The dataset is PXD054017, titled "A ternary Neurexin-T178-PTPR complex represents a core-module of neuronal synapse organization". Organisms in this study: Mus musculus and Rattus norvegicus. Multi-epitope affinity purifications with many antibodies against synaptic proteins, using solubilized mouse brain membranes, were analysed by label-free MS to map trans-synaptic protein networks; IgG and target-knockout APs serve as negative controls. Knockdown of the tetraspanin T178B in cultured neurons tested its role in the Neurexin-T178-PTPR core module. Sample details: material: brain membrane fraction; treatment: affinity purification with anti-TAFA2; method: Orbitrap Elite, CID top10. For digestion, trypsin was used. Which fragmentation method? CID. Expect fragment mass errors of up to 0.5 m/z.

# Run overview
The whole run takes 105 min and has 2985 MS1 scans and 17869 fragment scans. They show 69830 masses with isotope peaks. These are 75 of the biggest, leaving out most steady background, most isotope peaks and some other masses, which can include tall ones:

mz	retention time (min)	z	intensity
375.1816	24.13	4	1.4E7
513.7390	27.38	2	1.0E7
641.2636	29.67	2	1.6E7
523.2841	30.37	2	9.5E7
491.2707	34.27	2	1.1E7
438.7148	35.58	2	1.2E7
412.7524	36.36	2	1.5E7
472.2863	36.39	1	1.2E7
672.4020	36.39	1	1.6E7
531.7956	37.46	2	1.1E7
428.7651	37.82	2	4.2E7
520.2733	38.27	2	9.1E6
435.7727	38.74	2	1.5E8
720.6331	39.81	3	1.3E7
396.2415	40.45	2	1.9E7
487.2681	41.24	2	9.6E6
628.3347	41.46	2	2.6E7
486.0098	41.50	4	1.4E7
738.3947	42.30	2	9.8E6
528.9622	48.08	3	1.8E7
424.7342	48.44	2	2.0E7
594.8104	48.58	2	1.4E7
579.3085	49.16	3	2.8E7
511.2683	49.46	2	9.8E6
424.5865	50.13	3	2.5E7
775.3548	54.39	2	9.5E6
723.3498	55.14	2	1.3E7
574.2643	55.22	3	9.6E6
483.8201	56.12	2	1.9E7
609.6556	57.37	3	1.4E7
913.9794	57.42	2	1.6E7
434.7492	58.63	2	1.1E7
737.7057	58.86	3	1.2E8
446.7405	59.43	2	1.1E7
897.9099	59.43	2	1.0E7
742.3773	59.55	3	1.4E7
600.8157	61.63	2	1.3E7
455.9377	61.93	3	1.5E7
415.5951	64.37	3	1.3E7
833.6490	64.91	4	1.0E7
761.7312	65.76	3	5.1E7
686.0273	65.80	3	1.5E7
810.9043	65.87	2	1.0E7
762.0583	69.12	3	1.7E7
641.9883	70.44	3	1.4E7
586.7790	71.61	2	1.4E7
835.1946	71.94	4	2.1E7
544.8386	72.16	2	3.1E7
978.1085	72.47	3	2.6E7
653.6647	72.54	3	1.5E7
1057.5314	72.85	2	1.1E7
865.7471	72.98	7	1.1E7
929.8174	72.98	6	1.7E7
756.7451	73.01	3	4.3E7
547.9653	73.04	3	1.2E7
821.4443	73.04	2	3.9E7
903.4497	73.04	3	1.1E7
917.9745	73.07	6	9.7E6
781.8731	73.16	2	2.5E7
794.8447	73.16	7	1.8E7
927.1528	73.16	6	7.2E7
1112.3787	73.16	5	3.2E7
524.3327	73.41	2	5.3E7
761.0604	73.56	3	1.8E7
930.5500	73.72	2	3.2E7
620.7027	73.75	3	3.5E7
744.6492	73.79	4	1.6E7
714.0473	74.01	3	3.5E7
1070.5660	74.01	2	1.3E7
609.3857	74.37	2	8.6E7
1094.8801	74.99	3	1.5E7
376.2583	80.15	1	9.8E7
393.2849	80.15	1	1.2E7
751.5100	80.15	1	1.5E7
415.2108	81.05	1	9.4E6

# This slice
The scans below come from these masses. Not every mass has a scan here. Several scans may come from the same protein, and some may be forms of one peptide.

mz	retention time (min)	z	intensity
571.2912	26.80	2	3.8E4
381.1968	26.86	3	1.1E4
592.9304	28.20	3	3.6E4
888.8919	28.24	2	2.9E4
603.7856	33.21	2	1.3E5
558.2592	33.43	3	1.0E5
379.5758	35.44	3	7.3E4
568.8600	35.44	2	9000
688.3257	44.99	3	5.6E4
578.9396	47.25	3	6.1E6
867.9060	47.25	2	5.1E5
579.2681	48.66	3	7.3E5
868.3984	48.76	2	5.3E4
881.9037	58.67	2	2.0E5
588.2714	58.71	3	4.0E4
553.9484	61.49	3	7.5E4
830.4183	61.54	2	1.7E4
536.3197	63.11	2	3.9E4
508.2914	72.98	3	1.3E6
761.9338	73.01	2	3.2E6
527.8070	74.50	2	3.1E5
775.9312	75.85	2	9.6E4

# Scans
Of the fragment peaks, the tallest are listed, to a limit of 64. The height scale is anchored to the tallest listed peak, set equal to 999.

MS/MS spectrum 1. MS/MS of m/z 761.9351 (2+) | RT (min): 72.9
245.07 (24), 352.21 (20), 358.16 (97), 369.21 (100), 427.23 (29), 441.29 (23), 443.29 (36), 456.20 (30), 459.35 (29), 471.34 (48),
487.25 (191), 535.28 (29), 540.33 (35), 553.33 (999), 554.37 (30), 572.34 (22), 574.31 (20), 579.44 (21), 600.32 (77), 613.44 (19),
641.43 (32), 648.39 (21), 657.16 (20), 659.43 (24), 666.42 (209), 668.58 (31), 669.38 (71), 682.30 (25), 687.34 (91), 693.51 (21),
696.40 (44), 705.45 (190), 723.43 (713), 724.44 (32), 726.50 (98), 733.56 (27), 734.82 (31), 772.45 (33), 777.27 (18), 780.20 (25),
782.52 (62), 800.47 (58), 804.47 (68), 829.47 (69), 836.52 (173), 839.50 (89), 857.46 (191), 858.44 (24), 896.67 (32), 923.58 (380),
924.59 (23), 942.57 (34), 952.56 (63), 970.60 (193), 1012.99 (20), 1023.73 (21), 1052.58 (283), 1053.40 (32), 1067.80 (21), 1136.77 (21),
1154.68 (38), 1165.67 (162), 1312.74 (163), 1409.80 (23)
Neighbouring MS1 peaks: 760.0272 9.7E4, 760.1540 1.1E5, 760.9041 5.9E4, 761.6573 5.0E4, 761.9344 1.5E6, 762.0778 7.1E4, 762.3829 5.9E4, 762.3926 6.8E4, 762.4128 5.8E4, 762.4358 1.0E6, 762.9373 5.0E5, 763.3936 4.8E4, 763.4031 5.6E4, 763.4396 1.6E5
Best candidate: IPFLESLGLPSPPR, 0.99
From: Anion exchange protein (Slc4a4, E9Q8N8)
What each peak is: 352.21: y3-NH3, 358.16: b3, 369.21: y3, 443.29: a4, 456.20: y4, 471.34: b4, 535.28: y5-H2O, 553.33: y5, 554.37: y5 13C, 572.34: a5, 600.32: b5, 648.39: y6-H2O, 659.43: a6, 666.42: y6, 669.38: b6-H2O, 687.34: b6, 705.45: y7-H2O or y13++, 723.43: y7, 724.44: y7 13C, 772.45: a7, 782.52: b7-H2O, 800.47: b7, 829.47: a8, 836.52: y8, 839.50: b8-H2O, 857.46: b8, 858.44: b8 13C, 923.58: y9, 924.59: y9 13C, 942.57: a9, 952.56: b9-H2O, 970.60: b9, 1052.58: y10, 1053.40: y10 13C, 1136.77: b11-H2O, 1154.68: b11, 1165.67: y11, 1312.74: y12, 1409.80: y13

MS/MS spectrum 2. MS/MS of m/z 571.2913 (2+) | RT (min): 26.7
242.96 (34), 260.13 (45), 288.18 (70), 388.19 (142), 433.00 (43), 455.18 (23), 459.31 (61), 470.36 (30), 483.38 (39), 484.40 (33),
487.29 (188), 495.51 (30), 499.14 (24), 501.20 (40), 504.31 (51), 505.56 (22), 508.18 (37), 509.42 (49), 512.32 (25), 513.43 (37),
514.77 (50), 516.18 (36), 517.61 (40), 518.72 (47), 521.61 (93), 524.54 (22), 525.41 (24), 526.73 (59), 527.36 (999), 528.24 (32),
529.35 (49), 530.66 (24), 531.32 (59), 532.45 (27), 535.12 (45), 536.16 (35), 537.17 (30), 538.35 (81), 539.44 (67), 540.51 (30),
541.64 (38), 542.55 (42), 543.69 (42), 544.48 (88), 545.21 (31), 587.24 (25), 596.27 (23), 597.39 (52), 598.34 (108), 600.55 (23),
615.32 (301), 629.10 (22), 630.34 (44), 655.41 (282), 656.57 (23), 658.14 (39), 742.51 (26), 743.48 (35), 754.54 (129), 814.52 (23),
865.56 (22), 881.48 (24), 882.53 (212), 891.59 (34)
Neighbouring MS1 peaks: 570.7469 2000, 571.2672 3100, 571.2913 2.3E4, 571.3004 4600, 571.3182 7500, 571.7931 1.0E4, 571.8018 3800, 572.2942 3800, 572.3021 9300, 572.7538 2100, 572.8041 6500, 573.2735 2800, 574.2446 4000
Best candidate: VC[Carbamidomethyl]QVQPPSAR, 0.99
From: Peroxisomal ATPase PEX1 (Pex1, Q5BL07)
What each peak is: 260.13: b2, 388.19: b3, 459.31: a4, 487.29: b4, 509.42: y5-H2O, 521.61: y9++, 527.36: y5, 528.24: y5 13C, 597.39: b5-H2O, 598.34: b5-NH3, 615.32: b5, 655.41: y6, 656.57: y6 13C, 754.54: y7, 882.53: y8

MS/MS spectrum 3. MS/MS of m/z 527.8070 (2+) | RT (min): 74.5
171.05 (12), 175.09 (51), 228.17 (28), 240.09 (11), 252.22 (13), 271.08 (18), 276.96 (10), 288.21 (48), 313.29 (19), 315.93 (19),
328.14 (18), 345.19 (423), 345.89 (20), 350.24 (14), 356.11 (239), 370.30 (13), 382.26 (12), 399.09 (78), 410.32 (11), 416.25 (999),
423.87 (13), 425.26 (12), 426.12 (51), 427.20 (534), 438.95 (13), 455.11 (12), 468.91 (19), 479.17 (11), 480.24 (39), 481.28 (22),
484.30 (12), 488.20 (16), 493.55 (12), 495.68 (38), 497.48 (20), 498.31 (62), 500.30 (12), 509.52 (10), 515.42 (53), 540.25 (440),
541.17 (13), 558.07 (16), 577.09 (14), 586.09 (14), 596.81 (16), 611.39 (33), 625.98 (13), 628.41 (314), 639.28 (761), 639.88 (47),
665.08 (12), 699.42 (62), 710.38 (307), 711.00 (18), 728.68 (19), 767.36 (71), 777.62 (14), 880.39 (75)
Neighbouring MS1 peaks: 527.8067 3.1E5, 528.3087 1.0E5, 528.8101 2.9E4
Best candidate: [Gln->pyro-Glu]-QLMALVAGLR, 0.99
From: Peroxisomal ATPase PEX1 (Pex1, Q5BL07)
What each peak is: 175.09: y1, 288.21: y2, 345.19: y3, 356.11: b3, 416.25: y4, 427.20: b4, 498.31: y5-NH3, 515.42: y5, 540.25: b5, 541.17: b5 13C, 628.41: y6, 639.28: b6, 699.42: y7, 710.38: b7, 767.36: b8, 880.39: b9

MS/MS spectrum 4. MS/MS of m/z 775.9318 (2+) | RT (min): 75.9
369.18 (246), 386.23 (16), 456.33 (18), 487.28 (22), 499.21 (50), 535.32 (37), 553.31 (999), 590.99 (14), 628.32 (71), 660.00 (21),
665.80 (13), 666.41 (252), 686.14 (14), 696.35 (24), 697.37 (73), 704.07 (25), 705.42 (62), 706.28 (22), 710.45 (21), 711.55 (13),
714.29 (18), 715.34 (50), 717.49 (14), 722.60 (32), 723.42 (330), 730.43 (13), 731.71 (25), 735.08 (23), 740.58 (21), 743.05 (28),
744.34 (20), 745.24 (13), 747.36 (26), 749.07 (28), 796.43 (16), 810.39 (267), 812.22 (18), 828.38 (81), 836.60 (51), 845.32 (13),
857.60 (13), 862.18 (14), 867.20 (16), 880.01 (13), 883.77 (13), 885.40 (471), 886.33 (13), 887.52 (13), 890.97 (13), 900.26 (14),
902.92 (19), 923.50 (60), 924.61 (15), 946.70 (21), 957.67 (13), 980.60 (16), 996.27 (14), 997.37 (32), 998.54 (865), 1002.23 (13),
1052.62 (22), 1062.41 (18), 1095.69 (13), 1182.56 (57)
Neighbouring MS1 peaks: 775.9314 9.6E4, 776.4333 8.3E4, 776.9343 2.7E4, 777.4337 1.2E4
Compared with scan 1, the neutral mass is about 27.99 Da heavier. The peaks in common include scan 1's y3, y5, y6, y7, y8, y9 and y10. Moved by the same mass: scan 1's b4 to 499.21, b5 to 628.32, b6 to 715.34, b7 to 828.38, b8 to 885.40.
Best candidate: [Formyl]-IPFLESLGLPSPPR, 0.90
From: Anion exchange protein (Slc4a4, E9Q8N8)
What each peak is: 369.18: y3, 499.21: b4, 535.32: y5-H2O, 553.31: y5, 628.32: b5, 666.41: y6, 696.35: y13-H2O++, 697.37: b6-H2O, 715.34: b6, 723.42: y7, 810.39: b7-H2O, 828.38: b7, 836.60: y8, 885.40: b8, 886.33: b8 13C, 923.50: y9, 924.61: y9 13C, 998.54: b9, 1052.62: y10, 1182.56: b11

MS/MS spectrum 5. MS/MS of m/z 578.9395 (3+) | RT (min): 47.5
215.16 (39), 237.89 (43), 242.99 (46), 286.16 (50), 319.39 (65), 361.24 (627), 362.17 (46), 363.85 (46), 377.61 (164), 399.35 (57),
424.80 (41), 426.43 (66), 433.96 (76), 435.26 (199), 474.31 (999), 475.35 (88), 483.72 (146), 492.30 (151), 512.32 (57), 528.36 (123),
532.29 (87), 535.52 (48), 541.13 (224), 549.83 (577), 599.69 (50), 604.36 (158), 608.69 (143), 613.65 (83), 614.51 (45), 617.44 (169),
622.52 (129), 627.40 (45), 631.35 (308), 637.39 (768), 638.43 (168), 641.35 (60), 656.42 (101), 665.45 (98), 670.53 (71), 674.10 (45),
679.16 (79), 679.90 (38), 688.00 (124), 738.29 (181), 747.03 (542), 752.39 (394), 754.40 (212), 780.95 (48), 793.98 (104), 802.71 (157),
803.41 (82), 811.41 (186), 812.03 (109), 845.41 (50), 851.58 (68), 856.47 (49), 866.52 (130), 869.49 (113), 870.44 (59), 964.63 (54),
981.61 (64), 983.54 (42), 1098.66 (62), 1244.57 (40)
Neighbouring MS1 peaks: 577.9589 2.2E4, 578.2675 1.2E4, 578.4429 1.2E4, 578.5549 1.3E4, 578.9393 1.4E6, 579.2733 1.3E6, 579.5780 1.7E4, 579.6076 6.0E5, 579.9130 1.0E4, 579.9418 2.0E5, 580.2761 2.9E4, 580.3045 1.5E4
Best candidate: IEREPEDNDYLWR, 0.99
From: Anion exchange protein (Slc4a4, E9Q8N8)
What each peak is: 215.16: a2, 237.89: y3++, 319.39: y4++, 361.24: y2, 362.17: y2 13C, 377.61: b6++, 399.35: b3, 424.80: y6-H2O++, 426.43: b7-H2O++, 433.96: y6++, 435.26: b7++, 474.31: y3, 475.35: y3 13C, 483.72: b8-NH3++ or b8-H2O++, 492.30: b8++, 528.36: b4, 549.83: b9++, 604.36: y9++, 622.52: b10-H2O++, 631.35: b10++, 637.39: y4, 638.43: y4 13C, 688.00: b11++, 747.03: y11++, 752.39: y5, 754.40: b6, 780.95: b12++, 811.41: y12++, 866.52: y6, 869.49: b7, 870.44: b7 13C, 981.61: y7, 983.54: b8, 1244.57: b10-NH3

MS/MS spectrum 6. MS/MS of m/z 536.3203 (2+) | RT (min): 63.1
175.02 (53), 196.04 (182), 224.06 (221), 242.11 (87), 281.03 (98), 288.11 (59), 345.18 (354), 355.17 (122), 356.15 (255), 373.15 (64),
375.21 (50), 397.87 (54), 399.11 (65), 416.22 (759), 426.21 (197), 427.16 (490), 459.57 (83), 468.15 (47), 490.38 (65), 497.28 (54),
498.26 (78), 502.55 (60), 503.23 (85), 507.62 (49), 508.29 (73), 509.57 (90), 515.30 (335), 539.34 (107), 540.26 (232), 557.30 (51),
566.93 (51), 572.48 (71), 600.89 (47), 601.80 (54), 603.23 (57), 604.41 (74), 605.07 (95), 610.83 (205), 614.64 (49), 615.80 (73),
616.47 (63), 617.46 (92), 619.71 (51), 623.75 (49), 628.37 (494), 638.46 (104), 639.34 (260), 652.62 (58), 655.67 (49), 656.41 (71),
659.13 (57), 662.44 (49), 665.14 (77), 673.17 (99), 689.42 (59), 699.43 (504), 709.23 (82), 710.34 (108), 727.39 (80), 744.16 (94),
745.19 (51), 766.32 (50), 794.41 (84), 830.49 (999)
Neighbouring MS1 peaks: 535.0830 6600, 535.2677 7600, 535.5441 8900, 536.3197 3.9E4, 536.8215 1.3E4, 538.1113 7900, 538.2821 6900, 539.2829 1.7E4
Against scan 3, this peptide measures about 17.03 Da heavier. Recurring here: that scan's y1, y2, y4, y5, y6 and y7. Shifted by that mass: that scan's b3 to 373.15, b5 to 557.30, b6 to 656.41, b7 to 727.39.
Best candidate: QLMALVAGLR, 0.99
From: Peroxisomal ATPase PEX1 (Pex1, Q5BL07)
What each peak is: 175.02: y1, 224.06: b2-H2O, 242.11: b2, 288.11: y2, 345.18: y3 or a3, 355.17: b3-H2O, 356.15: b3-NH3, 373.15: b3, 399.11: y4-NH3, 416.22: y4, 426.21: b4-H2O, 427.16: b4-NH3, 497.28: y5-H2O, 498.26: y5-NH3, 515.30: y5, 539.34: b5-H2O, 540.26: b5-NH3, 557.30: b5, 628.37: y6, 639.34: b6-NH3, 656.41: b6, 699.43: y7, 710.34: b7-NH3, 727.39: b7, 766.32: b8-H2O, 830.49: y8

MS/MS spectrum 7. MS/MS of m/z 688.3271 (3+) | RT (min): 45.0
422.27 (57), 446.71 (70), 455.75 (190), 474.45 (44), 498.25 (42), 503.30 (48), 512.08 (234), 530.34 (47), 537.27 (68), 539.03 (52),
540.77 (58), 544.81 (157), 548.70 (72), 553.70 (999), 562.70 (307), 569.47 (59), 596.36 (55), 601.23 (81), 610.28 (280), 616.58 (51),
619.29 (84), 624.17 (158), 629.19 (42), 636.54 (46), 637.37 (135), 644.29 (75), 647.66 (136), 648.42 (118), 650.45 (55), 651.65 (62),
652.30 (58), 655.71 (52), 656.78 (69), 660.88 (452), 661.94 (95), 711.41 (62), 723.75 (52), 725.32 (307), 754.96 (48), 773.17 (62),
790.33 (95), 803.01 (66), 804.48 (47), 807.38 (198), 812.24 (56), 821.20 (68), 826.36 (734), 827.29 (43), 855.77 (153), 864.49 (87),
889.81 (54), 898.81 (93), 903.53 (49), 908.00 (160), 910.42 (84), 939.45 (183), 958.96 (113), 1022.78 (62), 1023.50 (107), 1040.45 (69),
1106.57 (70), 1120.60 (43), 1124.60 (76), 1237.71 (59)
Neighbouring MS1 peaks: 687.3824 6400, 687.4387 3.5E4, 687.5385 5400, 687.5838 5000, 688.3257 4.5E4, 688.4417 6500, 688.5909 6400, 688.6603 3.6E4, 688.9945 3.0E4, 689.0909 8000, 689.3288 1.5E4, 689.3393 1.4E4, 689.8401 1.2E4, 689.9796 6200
Best candidate: [Gln->pyro-Glu]-QHSSSREDLTLTTSDFQK, 0.99
From: Peroxisomal ATPase PEX1 (Pex1, Q5BL07)
What each peak is: 422.27: y3, 455.75: b8++, 512.08: b9++ or y9-H2O++, 537.27: y4, 553.70: b10-H2O++, 562.70: b10++, 610.28: b11-H2O++, 619.29: b11++, 624.17: y5, 660.88: b12-H2O++, 725.32: y6, 826.36: y7, 827.29: y7 13C, 864.49: y15++, 908.00: y16++, 910.42: b8, 939.45: y8, 958.96: b17++, 1023.50: b9 or y9-NH3, 1040.45: y9, 1124.60: b10, 1237.71: b11

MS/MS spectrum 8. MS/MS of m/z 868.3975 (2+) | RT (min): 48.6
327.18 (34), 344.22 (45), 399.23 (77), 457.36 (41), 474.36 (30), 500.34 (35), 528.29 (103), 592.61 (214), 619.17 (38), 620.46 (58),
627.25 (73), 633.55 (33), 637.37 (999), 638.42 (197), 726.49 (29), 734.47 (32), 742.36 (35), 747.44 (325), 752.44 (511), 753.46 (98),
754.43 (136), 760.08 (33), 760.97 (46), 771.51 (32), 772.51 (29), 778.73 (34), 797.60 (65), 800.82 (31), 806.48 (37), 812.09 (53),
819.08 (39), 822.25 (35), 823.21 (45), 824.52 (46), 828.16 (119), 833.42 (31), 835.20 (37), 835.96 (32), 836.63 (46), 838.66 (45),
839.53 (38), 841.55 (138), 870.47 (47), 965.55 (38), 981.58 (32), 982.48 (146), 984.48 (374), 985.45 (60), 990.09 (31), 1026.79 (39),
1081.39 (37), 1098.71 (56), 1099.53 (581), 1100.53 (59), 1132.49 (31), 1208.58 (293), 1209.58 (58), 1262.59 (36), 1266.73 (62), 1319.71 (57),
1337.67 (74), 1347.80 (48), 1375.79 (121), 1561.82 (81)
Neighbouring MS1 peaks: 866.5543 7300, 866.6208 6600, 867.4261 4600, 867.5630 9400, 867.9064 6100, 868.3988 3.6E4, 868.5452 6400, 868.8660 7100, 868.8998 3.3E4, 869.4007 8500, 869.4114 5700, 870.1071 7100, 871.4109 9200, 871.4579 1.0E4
Compared with scan 5, this peptide measures about 0.98 Da heavier. Shared peaks include that scan's b3, b4, b6, y3, y4, y5 and y11++.
Best candidate: IEREPEDN[Deamidated]DYLWR, 0.99
From: Anion exchange protein (Slc4a4, E9Q8N8)
What each peak is: 344.22: y2-NH3, 399.23: b3, 457.36: y3-NH3, 474.36: y3, 500.34: a4, 528.29: b4, 620.46: y4-NH3, 637.37: y4, 638.42: y4 13C, 726.49: a6, 734.47: y5-H2O, 747.44: y11++, 752.44: y5, 753.46: y5 13C, 754.43: b6, 812.09: y12++, 841.55: a7, 965.55: y7-NH3, 982.48: y7, 984.48: b8, 985.45: b8 13C, 1099.53: b9, 1100.53: b9 13C, 1208.58: y9, 1209.58: y9 13C, 1262.59: b10, 1337.67: y10, 1375.79: b11, 1561.82: b12

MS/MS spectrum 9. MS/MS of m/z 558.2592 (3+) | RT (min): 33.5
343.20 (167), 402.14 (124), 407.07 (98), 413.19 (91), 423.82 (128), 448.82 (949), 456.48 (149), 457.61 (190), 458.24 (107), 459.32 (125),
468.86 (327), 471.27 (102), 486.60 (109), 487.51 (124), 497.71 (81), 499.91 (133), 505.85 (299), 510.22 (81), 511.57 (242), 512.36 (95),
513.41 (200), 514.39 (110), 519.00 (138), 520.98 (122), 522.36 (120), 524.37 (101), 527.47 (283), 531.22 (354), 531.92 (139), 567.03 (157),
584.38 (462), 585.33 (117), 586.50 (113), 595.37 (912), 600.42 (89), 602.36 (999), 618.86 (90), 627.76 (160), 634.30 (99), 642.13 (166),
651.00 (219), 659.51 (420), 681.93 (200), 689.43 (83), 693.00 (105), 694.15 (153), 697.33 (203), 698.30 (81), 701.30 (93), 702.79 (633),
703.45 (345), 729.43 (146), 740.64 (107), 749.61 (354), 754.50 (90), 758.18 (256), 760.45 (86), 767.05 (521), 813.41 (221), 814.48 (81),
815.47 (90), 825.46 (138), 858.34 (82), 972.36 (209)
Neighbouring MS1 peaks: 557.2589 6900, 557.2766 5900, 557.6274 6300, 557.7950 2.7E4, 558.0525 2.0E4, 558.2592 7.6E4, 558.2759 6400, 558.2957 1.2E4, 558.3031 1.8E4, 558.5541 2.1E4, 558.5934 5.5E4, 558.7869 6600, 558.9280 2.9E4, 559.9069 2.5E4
Best candidate: HFNDQSENVAEINR, 0.99
From: Peroxisomal ATPase PEX1 (Pex1, Q5BL07)
What each peak is: 402.14: y3, 486.60: b8++, 531.22: y4, 602.36: y5, 642.13: b5, 693.00: b12++, 701.30: y6, 749.61: b13++, 815.47: y7, 858.34: b7, 972.36: b8

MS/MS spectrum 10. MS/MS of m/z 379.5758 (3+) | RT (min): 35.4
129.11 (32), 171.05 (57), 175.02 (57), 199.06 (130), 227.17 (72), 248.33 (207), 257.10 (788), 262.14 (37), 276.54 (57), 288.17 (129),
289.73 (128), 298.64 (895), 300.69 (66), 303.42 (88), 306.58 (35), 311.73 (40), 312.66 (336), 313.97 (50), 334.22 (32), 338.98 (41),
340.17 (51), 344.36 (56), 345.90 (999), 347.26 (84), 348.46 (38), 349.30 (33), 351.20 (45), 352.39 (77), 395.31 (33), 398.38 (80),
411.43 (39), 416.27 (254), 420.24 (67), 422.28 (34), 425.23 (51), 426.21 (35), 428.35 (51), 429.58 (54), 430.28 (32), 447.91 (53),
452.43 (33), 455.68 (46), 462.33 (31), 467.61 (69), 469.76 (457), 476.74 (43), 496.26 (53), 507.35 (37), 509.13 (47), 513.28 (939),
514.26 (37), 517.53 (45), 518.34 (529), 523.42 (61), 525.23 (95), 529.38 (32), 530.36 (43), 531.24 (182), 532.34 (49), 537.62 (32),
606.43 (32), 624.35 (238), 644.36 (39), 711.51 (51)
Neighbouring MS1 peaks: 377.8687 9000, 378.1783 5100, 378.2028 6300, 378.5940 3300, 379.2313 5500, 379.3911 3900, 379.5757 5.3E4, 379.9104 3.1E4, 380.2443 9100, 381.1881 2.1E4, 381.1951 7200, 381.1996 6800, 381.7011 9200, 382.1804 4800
Best candidate: TPVKVVPQIR, 0.99
From: Anion exchange protein (Slc4a4, E9Q8N8)
What each peak is: 171.05: a2, 175.02: y1, 199.06: b2, 257.10: y4++, 288.17: y2, 312.66: b6++, 345.90: y9+++, 416.27: y3, 420.24: y7++, 425.23: b8++, 469.76: y8++, 496.26: y4-NH3, 513.28: y4, 514.26: y4 13C, 518.34: y9++, 525.23: b5, 624.35: b6, 711.51: y6

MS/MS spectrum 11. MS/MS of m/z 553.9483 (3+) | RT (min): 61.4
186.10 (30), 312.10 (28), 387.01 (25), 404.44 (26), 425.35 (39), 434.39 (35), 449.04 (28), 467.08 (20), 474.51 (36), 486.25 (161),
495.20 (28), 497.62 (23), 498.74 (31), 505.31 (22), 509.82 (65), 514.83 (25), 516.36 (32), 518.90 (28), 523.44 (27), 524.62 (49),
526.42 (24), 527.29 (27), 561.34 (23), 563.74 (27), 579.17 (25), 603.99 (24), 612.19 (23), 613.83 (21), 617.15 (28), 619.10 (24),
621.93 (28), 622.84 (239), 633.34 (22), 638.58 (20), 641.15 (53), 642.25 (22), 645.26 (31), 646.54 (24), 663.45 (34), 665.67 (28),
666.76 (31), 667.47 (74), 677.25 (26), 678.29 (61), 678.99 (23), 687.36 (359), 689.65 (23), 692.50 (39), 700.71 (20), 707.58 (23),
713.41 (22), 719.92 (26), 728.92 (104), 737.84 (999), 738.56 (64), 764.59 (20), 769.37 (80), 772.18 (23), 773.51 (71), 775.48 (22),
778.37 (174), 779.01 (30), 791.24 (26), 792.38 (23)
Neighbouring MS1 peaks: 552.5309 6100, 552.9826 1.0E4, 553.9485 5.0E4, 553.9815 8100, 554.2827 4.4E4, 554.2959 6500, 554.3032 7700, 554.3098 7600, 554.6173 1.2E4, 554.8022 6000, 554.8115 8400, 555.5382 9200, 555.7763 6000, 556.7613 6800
Best candidate: NATEFTESLELLHR, 0.99
From: Peroxisomal ATPase PEX1 (Pex1, Q5BL07)
What each peak is: 186.10: b2, 622.84: y10++, 667.47: y5, 687.36: y11++, 728.92: y12-H2O++, 737.84: y12++

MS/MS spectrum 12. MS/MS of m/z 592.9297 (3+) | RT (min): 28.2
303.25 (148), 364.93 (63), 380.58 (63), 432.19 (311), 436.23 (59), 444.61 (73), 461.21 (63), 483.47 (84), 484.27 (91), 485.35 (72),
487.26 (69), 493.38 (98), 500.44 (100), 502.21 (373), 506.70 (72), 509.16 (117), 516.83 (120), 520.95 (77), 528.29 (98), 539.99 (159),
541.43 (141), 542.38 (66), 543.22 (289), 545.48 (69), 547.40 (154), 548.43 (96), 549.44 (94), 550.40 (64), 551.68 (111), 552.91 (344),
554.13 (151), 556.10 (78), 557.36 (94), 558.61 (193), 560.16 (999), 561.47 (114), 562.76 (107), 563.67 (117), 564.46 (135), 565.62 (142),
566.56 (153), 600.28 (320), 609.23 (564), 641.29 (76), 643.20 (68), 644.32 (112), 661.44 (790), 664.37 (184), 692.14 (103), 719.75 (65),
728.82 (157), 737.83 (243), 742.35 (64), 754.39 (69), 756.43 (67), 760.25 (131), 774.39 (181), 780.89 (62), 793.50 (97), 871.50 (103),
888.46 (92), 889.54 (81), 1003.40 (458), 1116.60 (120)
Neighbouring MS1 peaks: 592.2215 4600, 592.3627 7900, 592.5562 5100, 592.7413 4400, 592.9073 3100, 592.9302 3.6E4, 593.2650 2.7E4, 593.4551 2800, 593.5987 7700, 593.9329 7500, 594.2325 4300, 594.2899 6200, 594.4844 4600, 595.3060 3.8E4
Best candidate: TPSQEGC[Carbamidomethyl]QDLTQEQR, 0.99
From: Peroxisomal ATPase PEX1 (Pex1, Q5BL07)
What each peak is: 303.25: y2, 380.58: b7++, 432.19: y3, 444.61: b8++, 493.38: b9-H2O++, 500.44: y8-H2O++, 502.21: b9++, 509.16: y8++, 543.22: b5, 558.61: b10++, 560.16: y4, 600.28: b6, 609.23: b11++, 644.32: y5-NH3, 661.44: y5, 664.37: b12-H2O++, 728.82: b13-H2O++, 742.35: b7-H2O, 756.43: y6-H2O, 760.25: b7, 774.39: y6, 780.89: y13-H2O++, 888.46: b8, 1003.40: b9, 1116.60: b10

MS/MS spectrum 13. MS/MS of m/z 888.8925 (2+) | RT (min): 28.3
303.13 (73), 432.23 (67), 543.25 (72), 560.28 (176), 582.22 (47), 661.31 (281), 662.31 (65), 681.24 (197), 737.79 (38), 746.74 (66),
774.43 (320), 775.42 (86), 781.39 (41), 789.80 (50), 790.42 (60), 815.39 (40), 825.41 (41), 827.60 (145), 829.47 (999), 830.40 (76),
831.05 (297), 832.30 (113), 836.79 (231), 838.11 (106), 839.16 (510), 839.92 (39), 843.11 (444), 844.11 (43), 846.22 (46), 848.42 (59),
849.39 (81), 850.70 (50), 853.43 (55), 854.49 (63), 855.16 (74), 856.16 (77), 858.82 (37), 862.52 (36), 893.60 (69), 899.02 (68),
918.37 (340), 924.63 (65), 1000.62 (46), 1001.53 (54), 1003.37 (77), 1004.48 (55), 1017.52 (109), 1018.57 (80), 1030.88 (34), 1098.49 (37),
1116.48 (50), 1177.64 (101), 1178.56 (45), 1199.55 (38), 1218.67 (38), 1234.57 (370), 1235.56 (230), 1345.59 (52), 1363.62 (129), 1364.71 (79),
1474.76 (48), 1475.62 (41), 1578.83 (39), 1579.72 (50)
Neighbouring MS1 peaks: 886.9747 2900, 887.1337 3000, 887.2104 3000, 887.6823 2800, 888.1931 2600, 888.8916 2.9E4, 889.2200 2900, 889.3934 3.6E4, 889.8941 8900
Same neutral mass as scan 12, in a different charge state and at about the same time. Shared peaks include that scan's b9, b10, y2, y3, y4, y5 and y6.
Best candidate: TPSQEGC[Carbamidomethyl]QDLTQEQR, 0.99
From: Peroxisomal ATPase PEX1 (Pex1, Q5BL07)
What each peak is: 303.13: y2, 432.23: y3, 560.28: y4, 582.22: b6-H2O, 661.31: y5, 662.31: y5 13C, 774.43: y6, 775.42: y6 13C, 789.80: y13++, 829.47: y14-H2O++, 1003.37: b9, 1004.48: b9 13C, 1017.52: y8, 1018.57: y8 13C, 1098.49: b10-H2O, 1116.48: b10, 1177.64: y9, 1178.56: y9 13C, 1199.55: b11-H2O, 1234.57: y10, 1235.56: y10 13C, 1363.62: y11, 1364.71: y11 13C, 1578.83: y13

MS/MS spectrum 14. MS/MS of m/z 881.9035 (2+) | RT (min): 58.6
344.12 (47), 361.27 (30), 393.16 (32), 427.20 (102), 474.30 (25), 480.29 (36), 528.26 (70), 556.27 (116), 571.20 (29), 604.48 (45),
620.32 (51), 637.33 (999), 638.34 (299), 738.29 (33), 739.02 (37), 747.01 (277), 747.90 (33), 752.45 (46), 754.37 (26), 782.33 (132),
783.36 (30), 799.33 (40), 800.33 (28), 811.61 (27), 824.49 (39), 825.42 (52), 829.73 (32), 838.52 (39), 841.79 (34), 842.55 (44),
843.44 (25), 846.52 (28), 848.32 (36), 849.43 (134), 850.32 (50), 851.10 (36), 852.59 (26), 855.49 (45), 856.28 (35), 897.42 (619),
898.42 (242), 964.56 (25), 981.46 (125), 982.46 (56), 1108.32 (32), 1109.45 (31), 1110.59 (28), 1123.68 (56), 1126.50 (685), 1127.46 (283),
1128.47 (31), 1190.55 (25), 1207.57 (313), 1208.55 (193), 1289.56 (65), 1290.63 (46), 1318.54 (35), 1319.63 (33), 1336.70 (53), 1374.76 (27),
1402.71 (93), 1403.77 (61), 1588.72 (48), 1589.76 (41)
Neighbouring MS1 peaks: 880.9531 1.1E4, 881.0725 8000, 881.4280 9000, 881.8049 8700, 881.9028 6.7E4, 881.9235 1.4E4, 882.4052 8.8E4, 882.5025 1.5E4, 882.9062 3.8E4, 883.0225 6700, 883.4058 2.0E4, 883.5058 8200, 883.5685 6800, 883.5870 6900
Relative to scan 5, this peptide measures about 28.00 Da heavier. Shared peaks include scan 5's y2, y3, y4, y5, y7, y9++ and y11++. Shifted by that mass: scan 5's b3 to 427.20, b4 to 556.27, b6 to 782.33, b7 to 897.42.
Best candidate: [Formyl]-IEREPEDNDYLWR, 0.85
From: Anion exchange protein (Slc4a4, E9Q8N8)
What each peak is: 344.12: y2-NH3, 361.27: y2, 427.20: b3, 474.30: y3, 528.26: a4, 556.27: b4, 604.48: y9++, 620.32: y4-NH3, 637.33: y4, 638.34: y4 13C, 747.01: y11++, 752.45: y5, 754.37: a6, 782.33: b6, 783.36: b6 13C, 849.43: y6-NH3, 850.32: y6-NH3 13C, 897.42: b7, 898.42: b7 13C, 981.46: y7, 982.46: y7 13C, 1126.50: b9, 1127.46: b9 13C, 1190.55: y9-NH3, 1207.57: y9, 1208.55: y9 13C, 1289.56: b10, 1290.63: b10 13C, 1318.54: y10-H2O, 1336.70: y10, 1402.71: b11, 1403.77: b11 13C, 1588.72: b12, 1589.76: b12 13C

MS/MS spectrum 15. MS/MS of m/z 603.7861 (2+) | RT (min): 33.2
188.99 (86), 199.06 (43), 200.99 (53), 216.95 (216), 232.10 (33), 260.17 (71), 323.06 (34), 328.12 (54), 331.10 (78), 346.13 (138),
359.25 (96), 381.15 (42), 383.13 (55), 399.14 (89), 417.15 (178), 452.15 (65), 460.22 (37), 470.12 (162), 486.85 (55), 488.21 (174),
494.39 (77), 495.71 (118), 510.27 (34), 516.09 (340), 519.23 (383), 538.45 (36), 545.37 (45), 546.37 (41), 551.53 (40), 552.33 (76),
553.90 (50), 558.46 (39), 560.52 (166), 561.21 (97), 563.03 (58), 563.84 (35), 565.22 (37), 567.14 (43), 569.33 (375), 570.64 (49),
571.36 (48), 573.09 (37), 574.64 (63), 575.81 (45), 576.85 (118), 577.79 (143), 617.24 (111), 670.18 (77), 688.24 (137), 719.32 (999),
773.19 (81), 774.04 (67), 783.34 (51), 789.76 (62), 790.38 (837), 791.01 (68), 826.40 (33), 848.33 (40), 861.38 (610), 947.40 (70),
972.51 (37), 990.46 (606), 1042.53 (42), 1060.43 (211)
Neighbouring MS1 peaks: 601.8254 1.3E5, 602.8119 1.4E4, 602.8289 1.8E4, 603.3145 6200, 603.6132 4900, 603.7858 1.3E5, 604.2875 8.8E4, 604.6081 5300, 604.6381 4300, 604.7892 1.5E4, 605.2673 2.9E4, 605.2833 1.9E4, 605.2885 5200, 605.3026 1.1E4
Best candidate: SEEAAEAC[Carbamidomethyl]VLK, 0.99
From: Peroxisomal ATPase PEX1 (Pex1, Q5BL07)
What each peak is: 188.99: a2, 199.06: b2-H2O, 216.95: b2, 260.17: y2, 328.12: b3-H2O, 346.13: b3, 359.25: y3, 399.14: b4-H2O, 417.15: b4, 460.22: a5, 470.12: b5-H2O, 488.21: b5, 495.71: y9++, 519.23: y4, 560.52: y10++, 617.24: b6, 670.18: b7-H2O, 688.24: b7, 719.32: y6, 790.38: y7, 848.33: b8, 861.38: y8, 947.40: b9, 972.51: y9-H2O, 990.46: y9, 1060.43: b10

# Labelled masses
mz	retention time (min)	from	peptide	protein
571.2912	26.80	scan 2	VC[Carbamidomethyl]QVQPPSAR	Pex1
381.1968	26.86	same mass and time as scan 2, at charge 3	VC[Carbamidomethyl]QVQPPSAR	Pex1
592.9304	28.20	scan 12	TPSQEGC[Carbamidomethyl]QDLTQEQR	Pex1
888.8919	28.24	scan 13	TPSQEGC[Carbamidomethyl]QDLTQEQR	Pex1
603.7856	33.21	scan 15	SEEAAEAC[Carbamidomethyl]VLK	Pex1
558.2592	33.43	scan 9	HFNDQSENVAEINR	Pex1
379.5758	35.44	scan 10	TPVKVVPQIR	Slc4a4
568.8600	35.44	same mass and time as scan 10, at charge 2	TPVKVVPQIR	Slc4a4
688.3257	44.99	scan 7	[Gln->pyro-Glu]-QHSSSREDLTLTTSDFQK	Pex1
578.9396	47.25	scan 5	IEREPEDNDYLWR	Slc4a4
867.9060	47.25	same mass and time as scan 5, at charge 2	IEREPEDNDYLWR	Slc4a4
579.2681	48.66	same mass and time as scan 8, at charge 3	IEREPEDN[Deamidated]DYLWR	Slc4a4
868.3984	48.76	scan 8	IEREPEDN[Deamidated]DYLWR	Slc4a4
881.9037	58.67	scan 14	[Formyl]-IEREPEDNDYLWR	Slc4a4
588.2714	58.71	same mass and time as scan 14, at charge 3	[Formyl]-IEREPEDNDYLWR	Slc4a4
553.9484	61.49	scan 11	NATEFTESLELLHR	Pex1
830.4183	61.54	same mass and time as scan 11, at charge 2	NATEFTESLELLHR	Pex1
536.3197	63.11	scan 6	QLMALVAGLR	Pex1
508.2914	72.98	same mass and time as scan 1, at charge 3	IPFLESLGLPSPPR	Slc4a4
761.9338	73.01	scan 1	IPFLESLGLPSPPR	Slc4a4
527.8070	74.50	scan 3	[Gln->pyro-Glu]-QLMALVAGLR	Pex1
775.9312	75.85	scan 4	[Formyl]-IPFLESLGLPSPPR	Slc4a4

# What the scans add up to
- Scans 1, 4, 5, 8, 10 and 14: 3 peptides of Anion exchange protein (Slc4a4, E9Q8N8). These scans cover residues 1050-1086 of its 1094 residues.
- Scans 2, 3, 6, 7, 9, 11, 12, 13 and 15: 7 peptides of Peroxisomal ATPase PEX1 (Pex1, Q5BL07). These scans cover residues 65-78, 288-297, 374-384, 395-408, 583-592, 800-817 and 1180-1194 of its 1284 residues.